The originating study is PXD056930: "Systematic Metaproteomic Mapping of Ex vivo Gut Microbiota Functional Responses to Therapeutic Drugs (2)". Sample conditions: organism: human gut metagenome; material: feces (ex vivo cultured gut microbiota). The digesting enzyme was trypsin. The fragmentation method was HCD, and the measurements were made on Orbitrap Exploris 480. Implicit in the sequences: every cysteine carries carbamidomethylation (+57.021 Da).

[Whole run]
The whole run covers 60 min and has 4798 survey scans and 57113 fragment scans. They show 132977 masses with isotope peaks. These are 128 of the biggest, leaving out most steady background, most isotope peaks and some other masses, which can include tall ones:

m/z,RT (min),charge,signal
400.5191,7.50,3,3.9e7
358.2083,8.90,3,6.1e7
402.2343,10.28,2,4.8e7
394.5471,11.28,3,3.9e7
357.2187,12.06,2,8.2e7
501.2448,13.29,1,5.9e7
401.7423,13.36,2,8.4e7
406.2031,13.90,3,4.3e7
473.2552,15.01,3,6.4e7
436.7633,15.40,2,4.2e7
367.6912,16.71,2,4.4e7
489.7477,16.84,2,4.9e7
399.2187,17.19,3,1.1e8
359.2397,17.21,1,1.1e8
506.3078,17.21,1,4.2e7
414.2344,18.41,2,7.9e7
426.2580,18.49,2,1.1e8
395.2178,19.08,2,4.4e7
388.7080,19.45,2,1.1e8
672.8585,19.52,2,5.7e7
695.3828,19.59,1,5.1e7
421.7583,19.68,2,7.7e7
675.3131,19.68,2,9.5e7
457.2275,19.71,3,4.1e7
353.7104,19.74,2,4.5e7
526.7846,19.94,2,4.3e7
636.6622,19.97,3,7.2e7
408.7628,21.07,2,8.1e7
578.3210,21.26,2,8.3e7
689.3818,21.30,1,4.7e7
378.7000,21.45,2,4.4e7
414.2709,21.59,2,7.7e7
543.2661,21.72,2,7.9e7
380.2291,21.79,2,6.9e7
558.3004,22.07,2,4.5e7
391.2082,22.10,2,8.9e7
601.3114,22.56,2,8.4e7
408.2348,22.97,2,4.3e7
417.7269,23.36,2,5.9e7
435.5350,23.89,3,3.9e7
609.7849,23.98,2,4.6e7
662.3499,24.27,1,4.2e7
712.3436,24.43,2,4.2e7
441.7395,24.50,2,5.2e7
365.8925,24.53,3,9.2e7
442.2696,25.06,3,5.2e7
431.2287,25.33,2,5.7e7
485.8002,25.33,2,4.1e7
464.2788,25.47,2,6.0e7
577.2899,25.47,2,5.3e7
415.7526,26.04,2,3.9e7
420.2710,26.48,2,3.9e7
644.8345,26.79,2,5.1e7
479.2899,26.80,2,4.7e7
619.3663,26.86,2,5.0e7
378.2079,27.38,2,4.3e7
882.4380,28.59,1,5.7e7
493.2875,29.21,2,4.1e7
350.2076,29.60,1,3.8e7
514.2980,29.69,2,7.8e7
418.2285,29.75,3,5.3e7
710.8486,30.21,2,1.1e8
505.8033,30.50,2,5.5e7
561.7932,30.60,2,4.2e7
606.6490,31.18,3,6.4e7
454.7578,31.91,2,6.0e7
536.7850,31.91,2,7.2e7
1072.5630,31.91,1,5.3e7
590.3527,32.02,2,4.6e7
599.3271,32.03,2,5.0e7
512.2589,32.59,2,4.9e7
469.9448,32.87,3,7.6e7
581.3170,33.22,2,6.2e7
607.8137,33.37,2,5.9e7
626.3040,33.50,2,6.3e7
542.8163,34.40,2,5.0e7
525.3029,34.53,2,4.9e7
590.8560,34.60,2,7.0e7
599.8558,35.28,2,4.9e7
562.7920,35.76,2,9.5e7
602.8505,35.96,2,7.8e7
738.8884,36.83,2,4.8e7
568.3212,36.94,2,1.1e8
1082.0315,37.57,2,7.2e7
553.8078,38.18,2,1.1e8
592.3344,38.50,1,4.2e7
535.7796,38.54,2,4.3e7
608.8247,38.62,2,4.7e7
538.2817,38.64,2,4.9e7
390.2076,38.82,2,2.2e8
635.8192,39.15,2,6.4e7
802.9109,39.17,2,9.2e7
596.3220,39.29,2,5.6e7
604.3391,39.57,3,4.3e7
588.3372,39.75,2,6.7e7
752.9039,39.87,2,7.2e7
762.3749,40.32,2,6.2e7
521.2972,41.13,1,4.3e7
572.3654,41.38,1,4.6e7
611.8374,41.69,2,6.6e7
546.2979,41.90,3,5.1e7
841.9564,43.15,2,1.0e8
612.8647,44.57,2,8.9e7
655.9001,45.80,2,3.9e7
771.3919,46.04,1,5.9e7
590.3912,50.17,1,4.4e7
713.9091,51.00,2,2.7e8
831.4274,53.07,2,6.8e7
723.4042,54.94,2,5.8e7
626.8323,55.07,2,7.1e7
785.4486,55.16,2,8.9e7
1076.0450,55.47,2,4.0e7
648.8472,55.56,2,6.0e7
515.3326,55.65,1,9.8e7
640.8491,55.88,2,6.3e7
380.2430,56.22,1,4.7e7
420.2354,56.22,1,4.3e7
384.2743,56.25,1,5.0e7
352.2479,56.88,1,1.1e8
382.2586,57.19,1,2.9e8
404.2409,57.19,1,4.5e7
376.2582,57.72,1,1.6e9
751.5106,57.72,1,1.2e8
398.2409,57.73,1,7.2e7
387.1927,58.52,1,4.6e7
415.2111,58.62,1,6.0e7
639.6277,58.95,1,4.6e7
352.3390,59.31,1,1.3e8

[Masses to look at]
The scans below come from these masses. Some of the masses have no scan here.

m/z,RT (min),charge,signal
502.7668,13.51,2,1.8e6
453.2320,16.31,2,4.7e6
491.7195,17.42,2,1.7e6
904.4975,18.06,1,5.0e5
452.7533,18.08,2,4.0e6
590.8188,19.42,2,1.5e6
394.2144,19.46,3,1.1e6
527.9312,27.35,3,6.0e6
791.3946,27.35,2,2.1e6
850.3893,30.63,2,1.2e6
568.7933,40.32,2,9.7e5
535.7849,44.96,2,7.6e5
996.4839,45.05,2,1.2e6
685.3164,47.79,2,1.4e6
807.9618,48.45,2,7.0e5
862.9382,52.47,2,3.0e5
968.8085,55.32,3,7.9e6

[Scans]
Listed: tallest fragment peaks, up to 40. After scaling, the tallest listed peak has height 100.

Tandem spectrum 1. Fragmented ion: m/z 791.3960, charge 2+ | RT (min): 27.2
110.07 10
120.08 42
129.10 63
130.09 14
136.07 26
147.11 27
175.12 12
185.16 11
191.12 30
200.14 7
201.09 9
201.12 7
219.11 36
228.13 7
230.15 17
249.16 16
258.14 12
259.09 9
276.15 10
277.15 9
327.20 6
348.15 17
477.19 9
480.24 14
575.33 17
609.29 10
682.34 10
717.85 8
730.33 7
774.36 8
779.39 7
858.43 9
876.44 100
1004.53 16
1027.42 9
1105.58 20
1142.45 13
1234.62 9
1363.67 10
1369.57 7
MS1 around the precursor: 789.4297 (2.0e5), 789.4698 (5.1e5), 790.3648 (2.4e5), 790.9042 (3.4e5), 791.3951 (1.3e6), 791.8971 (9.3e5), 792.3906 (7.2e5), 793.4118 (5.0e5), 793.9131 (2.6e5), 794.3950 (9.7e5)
Annotation:
147.11: y1+
276.15: y2+
480.24: y4+
609.29: y5+
779.39: y7+
876.44: y8+
1004.53: y9+
1105.58: y10+
1234.62: y11+
1363.67: y12+
682.34: y12++
717.85: y13++
219.11: b2+
348.15: b3+
477.19: b4+
129.10: y1-H2O+
130.09: y1-NH3+
258.14: y2-H2O+
858.43: y8-H2O+
191.12: a2+
201.09: int(AE)
230.15: int(TK)
259.09: int(EE)
327.20: int(TKP)
120.08: immonium F
Likeliest peptide: FAEETKPGLEGFEK
How sure: very high, 99%
Also possible: none close

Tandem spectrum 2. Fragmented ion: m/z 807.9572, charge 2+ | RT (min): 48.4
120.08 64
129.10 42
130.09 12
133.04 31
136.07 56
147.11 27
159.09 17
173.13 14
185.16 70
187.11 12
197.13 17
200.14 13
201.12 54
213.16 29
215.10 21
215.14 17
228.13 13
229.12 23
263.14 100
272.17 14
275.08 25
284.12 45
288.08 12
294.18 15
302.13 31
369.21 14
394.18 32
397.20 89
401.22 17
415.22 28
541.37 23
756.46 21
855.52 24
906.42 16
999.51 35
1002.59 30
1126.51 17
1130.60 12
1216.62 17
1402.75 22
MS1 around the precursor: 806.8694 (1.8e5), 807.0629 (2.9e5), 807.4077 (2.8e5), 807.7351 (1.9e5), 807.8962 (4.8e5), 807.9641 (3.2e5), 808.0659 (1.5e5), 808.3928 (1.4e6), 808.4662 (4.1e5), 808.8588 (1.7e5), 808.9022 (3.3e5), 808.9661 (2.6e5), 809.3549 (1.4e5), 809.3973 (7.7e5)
Annotation:
147.11: y1+
541.37: y5+
756.46: y7+
855.52: y8+
1002.59: y9+
1402.75: y13+
213.16: b2+
129.10: y1-H2O+
130.09: y1-NH3+
185.16: a2+
288.08: int(GDD)
120.08: immonium F
Likeliest peptide: LVGDDLFVTNPAILK
How sure: high, 90%
Also possible: none close

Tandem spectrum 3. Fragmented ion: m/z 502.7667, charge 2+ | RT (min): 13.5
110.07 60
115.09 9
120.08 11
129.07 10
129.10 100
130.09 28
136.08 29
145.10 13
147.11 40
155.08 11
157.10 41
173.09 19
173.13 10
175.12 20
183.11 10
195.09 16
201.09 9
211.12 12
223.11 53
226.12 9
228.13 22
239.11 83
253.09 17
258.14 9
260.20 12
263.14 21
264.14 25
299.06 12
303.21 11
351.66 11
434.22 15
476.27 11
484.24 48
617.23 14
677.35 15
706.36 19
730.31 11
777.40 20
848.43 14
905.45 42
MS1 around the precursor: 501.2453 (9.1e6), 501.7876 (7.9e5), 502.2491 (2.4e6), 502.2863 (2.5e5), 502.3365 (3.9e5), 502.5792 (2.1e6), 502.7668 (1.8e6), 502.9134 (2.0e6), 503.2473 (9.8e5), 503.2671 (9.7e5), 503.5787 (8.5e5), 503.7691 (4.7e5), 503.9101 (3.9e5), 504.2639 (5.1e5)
Annotation: none made
Likeliest peptide: no confident match

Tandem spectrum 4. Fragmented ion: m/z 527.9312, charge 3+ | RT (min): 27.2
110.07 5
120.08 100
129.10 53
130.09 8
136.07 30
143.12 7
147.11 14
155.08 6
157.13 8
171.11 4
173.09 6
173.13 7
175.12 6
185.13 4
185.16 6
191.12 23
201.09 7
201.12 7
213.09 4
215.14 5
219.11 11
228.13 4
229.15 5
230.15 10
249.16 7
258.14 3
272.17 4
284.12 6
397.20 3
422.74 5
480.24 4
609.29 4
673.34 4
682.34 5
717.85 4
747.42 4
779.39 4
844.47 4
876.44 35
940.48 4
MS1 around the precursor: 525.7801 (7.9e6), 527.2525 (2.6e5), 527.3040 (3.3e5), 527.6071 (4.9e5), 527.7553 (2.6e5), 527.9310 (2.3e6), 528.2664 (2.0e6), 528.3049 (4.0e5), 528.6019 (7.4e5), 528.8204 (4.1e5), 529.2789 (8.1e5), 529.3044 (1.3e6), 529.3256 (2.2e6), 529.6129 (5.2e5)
Same neutral mass as scan 1, in a different charge state and at about the same time. Shared peaks include scan 1's b2+, y1+, y4+, y7+, y8+, y12++ and y13++.
Annotation:
147.11: y1+
480.24: y4+
779.39: y7+
876.44: y8+
682.34: y12++
717.85: y13++
219.11: b2+
129.10: y1-H2O+
130.09: y1-NH3+
258.14: y2-H2O+
191.12: a2+
143.12: int(GL-CO)
155.08: int(PG)
171.11: int(GL)
173.09: int(AE-CO)
201.09: int(AE)
230.15: int(TK)
397.20: int(PGLE)
120.08: immonium F
Likeliest peptide: FAEETKPGLEGFEK
How sure: very high, 99%
Also possible: none close

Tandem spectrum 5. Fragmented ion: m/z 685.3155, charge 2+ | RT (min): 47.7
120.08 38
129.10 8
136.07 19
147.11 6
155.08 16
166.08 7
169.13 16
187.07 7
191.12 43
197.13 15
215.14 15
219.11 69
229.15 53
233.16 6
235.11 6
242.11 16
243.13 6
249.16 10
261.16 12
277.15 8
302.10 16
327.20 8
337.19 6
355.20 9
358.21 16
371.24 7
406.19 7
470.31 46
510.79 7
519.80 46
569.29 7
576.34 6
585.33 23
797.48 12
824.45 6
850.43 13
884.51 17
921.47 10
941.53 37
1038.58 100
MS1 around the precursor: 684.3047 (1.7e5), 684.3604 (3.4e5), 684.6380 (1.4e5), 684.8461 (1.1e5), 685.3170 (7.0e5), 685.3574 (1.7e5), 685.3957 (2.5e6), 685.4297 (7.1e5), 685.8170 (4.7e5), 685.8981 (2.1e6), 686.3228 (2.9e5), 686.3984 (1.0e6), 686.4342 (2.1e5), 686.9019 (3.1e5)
Annotation:
147.11: y1+
850.43: y8+
921.47: y9+
187.07: b2+
302.10: b3+
129.10: y1-H2O+
229.15: y2-NH3+
120.08: immonium F
Likeliest peptide: ADDFASEVASMVK
How sure: high, 90%
Also possible: none close

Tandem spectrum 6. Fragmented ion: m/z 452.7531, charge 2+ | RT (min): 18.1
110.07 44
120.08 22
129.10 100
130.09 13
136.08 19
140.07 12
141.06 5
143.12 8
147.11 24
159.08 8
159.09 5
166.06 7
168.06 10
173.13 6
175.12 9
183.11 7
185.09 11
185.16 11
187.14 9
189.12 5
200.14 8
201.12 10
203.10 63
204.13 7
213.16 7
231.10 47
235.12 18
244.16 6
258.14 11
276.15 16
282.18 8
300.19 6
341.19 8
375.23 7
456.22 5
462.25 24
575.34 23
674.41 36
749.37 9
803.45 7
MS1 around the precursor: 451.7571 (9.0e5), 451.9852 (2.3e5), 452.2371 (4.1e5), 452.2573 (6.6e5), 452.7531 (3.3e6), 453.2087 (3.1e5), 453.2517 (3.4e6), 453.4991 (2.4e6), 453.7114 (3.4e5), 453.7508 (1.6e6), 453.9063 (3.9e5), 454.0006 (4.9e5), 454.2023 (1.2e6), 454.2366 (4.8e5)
Annotation:
147.11: y1+
276.15: y2+
462.25: y4+
575.34: y5+
674.41: y6+
803.45: y7+
231.10: b2+
129.10: y1-H2O+
130.09: y1-NH3+
258.14: y2-H2O+
203.10: a2+
173.13: int(LS-CO)
183.11: int(LS-H2O)
185.16: int(VL-CO)
201.12: int(LS)
213.16: int(VL)
282.18: int(VLS-H2O)
300.19: int(VLS)
Likeliest peptide: TEVLSVEK
How sure: very high, 99%
Also possible: none close

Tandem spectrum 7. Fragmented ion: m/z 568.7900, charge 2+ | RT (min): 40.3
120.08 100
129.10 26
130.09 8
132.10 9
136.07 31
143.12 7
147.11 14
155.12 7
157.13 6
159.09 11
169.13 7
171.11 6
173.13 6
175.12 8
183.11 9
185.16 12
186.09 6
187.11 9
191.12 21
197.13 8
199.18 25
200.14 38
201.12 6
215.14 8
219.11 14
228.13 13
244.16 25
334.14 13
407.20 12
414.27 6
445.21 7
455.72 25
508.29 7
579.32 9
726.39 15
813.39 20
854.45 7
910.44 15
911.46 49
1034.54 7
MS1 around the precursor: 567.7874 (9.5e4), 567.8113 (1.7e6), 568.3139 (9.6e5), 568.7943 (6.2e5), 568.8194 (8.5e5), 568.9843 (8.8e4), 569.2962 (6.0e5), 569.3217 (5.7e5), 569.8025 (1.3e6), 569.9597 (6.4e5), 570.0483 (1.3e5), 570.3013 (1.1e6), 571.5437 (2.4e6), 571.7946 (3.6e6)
Annotation:
147.11: y1+
244.16: y2+
219.11: b2+
334.14: b3+
129.10: y1-H2O+
130.09: y1-NH3+
191.12: a2+
120.08: immonium F
Likeliest peptide: FADVVMMVPK
How sure: very low, 35%
Also possible: none close

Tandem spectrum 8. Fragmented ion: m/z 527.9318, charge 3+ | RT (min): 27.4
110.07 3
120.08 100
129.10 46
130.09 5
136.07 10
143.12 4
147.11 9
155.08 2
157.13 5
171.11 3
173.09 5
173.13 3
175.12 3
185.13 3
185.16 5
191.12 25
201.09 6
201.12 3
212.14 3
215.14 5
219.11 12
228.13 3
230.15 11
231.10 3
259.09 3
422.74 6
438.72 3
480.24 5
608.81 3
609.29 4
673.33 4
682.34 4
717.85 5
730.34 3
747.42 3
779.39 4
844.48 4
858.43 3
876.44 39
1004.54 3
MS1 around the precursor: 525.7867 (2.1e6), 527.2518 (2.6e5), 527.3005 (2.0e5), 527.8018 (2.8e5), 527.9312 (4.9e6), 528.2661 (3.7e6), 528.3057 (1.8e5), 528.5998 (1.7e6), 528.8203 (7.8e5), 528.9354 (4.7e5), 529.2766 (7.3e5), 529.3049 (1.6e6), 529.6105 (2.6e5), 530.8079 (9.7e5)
Same precursor as scan 4 and at about the same time. Shared peaks include scan 4's b2+, y1+, y4+, y7+, y8+, y12++ and y13++.
Annotation:
147.11: y1+
480.24: y4+
779.39: y7+
876.44: y8+
438.72: y8++
1004.54: y9+
682.34: y12++
717.85: y13++
219.11: b2+
129.10: y1-H2O+
130.09: y1-NH3+
858.43: y8-H2O+
608.81: y11-H2O++
673.33: y12-H2O++
191.12: a2+
143.12: int(GL-CO)
155.08: int(PG)
171.11: int(GL)
173.09: int(AE-CO)
201.09: int(AE)
212.14: int(TK-H2O)
230.15: int(TK)
231.10: int(ET)
259.09: int(EE)
120.08: immonium F
Likeliest peptide: FAEETKPGLEGFEK
How sure: very high, 99%
Also possible: none close

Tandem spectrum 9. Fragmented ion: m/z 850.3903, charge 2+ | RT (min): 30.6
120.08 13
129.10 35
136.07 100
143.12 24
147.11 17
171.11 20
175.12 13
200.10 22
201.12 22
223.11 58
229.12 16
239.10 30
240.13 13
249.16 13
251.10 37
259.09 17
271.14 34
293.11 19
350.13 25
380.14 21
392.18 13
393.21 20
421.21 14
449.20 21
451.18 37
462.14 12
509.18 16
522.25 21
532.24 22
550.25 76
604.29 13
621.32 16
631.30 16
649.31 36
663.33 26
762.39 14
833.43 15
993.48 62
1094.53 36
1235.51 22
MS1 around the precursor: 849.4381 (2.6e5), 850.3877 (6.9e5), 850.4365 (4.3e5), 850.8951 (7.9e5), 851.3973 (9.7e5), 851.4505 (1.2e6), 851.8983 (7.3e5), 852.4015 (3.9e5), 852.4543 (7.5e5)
Annotation:
239.10: y2+
171.11: b2+
1235.51: b11+
143.12: a2+
136.07: immonium Y
Likeliest peptide: GLDEYKDENGNIIYG
How sure: low, 60%
Also possible: none close

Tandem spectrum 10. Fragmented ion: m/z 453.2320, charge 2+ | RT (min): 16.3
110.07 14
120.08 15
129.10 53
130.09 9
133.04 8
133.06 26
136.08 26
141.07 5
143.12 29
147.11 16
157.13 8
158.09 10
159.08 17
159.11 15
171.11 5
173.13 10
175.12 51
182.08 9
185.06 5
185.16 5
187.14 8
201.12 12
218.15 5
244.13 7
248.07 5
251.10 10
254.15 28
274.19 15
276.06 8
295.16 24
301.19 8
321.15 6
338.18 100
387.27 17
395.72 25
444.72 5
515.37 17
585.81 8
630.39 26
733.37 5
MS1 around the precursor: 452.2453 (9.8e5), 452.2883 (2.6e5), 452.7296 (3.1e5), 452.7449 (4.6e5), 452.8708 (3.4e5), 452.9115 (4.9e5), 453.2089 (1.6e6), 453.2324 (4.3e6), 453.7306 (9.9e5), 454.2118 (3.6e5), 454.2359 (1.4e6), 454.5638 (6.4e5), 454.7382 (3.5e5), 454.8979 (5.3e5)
Annotation:
175.12: y1+
274.19: y2+
387.27: y3+
515.37: y4+
630.39: y5+
395.72: y6++
276.06: b2+
158.09: y1-NH3+
248.07: a2+
444.72: prec-NH3++
133.04: immonium C(cam)
Likeliest peptide: DCDKIVR
How sure: very high, 99%
Also possible: none close

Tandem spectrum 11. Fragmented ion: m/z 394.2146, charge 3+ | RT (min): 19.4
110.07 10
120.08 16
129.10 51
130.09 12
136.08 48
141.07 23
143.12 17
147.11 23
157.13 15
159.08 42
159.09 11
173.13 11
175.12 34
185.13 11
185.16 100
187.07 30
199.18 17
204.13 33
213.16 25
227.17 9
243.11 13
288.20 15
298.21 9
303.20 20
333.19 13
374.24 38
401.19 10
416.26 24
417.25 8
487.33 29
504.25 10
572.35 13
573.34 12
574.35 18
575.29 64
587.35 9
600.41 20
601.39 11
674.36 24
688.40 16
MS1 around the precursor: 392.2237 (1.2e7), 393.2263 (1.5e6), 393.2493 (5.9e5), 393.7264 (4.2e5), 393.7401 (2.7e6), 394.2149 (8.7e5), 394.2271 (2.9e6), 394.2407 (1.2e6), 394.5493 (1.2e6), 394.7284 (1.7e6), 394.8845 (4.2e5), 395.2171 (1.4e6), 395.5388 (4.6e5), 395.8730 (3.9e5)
Annotation:
175.12: y1+
288.20: y2+
416.26: y3+
572.35: y5+
159.09: b3++
136.08: immonium Y
Likeliest peptide: KTSEYGVQLR
How sure: very high, 98%
Also possible: none close

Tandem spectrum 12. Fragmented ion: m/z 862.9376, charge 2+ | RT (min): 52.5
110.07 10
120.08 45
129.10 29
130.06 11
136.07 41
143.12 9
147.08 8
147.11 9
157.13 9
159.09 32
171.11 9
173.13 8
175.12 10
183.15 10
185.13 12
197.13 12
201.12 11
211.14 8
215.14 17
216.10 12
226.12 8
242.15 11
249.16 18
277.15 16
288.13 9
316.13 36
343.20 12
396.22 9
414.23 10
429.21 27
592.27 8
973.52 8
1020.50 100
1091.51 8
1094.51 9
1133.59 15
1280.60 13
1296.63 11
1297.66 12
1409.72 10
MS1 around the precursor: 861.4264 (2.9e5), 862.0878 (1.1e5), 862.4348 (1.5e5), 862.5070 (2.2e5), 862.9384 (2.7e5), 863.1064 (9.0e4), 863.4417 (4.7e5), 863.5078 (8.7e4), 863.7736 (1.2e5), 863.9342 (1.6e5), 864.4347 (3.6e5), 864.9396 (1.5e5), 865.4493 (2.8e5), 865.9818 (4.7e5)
Annotation:
175.12: y1+
1020.50: y9+
1133.59: y10+
1409.72: y12+
316.13: b2+
429.21: b3+
592.27: b4+
288.13: a2+
157.13: int(LA-CO)
183.15: int(IP-CO)
185.13: int(LA)
211.14: int(IP)
226.12: int(PQ)
249.16: int(LY-CO)
277.15: int(LY)
136.07: immonium Y
159.09: immonium W
Likeliest peptide: WELYIPQELAYGSR
How sure: high, 90%
Also possible: none close

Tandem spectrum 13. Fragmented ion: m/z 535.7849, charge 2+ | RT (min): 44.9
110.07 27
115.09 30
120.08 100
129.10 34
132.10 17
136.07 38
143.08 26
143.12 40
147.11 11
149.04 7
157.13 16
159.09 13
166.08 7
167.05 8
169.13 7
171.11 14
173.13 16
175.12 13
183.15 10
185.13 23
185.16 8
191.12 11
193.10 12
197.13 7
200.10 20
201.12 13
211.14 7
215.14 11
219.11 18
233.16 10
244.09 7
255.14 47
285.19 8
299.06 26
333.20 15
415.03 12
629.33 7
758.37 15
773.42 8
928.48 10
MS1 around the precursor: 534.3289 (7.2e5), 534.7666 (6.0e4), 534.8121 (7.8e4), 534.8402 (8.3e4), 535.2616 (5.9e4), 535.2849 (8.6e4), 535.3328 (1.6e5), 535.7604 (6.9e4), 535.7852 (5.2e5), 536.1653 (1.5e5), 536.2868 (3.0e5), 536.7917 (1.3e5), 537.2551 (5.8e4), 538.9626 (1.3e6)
Annotation:
255.14: y2+
629.33: y5+
758.37: y6+
928.48: y8+
143.08: b2+
200.10: b3+
115.09: a2+
110.07: immonium H
120.08: immonium F
Likeliest peptide: AAGIENFIHV
How sure: very high, 99%
Also possible: none close

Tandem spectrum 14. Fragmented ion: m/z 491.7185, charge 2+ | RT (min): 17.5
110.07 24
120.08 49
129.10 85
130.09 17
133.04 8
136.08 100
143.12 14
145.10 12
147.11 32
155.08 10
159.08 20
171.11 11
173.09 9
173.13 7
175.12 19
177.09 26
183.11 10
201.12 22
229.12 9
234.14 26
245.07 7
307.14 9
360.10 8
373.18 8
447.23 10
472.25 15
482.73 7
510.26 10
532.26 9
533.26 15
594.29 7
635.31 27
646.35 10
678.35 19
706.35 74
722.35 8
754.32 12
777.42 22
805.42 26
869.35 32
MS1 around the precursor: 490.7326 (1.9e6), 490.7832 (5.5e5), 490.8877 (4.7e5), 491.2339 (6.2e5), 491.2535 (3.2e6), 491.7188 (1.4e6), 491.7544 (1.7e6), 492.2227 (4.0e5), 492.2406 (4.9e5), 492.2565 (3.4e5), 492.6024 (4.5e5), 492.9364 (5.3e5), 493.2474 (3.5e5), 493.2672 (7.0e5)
Annotation:
147.11: y1+
234.14: y2+
510.26: y4+
754.32: y6+
869.35: y7+
229.12: b2+
129.10: y1-H2O+
130.09: y1-NH3+
201.12: a2+
360.10: int(DDE)
120.08: immonium F
Likeliest peptide: IDDEFESK
How sure: very high, 99%
Also possible: none close

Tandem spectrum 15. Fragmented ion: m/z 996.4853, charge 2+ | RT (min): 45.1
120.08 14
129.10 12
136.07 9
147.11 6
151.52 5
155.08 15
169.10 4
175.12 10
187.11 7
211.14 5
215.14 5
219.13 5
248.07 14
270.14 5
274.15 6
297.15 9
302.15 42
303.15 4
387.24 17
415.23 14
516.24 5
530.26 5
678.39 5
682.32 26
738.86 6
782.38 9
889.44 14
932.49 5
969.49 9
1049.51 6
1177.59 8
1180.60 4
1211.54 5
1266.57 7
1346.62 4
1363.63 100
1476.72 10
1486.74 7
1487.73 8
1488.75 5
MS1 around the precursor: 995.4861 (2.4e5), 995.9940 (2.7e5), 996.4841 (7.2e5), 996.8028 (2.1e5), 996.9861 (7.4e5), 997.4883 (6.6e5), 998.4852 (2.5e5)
Annotation:
175.12: y1+
678.39: y6+
1049.51: y9+
1266.57: y11+
1363.63: y12+
682.32: y12++
1476.72: y13+
738.86: y13++
889.44: y16++
516.24: b5+
1346.62: y12-NH3+
187.11: a2+
155.08: int(PG)
211.14: int(LP)
302.15: int(PGF)
415.23: int(PGFL)
120.08: immonium F
136.07: immonium Y
Likeliest peptide: DVPGFLPGCNQEYGGIIR
How sure: high, 90%
Also possible: none close

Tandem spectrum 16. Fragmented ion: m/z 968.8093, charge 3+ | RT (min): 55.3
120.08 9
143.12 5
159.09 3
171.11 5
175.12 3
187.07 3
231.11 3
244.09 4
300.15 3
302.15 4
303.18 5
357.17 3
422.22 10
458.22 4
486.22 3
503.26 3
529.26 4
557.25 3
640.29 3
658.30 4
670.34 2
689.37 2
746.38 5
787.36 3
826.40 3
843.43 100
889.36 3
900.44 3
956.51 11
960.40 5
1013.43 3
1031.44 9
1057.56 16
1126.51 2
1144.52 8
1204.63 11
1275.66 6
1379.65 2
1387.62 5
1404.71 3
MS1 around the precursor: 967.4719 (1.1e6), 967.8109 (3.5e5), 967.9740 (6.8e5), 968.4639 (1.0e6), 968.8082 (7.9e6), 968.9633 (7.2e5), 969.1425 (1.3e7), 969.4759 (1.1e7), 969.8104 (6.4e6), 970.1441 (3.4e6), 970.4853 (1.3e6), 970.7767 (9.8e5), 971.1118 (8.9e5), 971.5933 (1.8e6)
Annotation:
175.12: y1+
303.18: y2+
746.38: y7+
843.43: y8+
422.22: y8++
956.51: y9+
1057.56: y10+
1204.63: y11+
1275.66: y12+
1404.71: y13+
171.11: b2+
458.22: b5+
529.26: b6+
658.30: b7+
889.36: b9+
960.40: b10+
1031.44: b11+
1144.52: b12+
1387.62: b15+
826.40: y8-NH3+
640.29: b7-H2O+
1013.43: b11-H2O+
1126.51: b12-H2O+
143.12: a2+
187.07: int(DA)
300.15: int(IGE)
357.17: int(IGEG)
120.08: immonium F
Likeliest peptide: GLTDAAECAAAIGEGLEAFTIPGSVAEQR
How sure: very high, 99%
Also possible: none close

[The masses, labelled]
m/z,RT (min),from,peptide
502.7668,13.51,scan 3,unknown
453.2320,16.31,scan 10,DCDKIVR
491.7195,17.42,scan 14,IDDEFESK
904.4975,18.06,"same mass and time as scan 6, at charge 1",TEVLSVEK
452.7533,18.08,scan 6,TEVLSVEK
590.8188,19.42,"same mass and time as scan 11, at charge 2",KTSEYGVQLR
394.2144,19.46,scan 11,KTSEYGVQLR
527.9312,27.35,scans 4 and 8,FAEETKPGLEGFEK
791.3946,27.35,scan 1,FAEETKPGLEGFEK
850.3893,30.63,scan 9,GLDEYKDENGNIIYG (uncertain)
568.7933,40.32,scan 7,FADVVMMVPK (only a guess)
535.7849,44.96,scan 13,AAGIENFIHV
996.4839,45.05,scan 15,DVPGFLPGCNQEYGGIIR
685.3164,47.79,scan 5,ADDFASEVASMVK
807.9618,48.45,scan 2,LVGDDLFVTNPAILK
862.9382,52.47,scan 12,WELYIPQELAYGSR
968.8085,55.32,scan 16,GLTDAAECAAAIGEGLEAFTIPGSVAEQR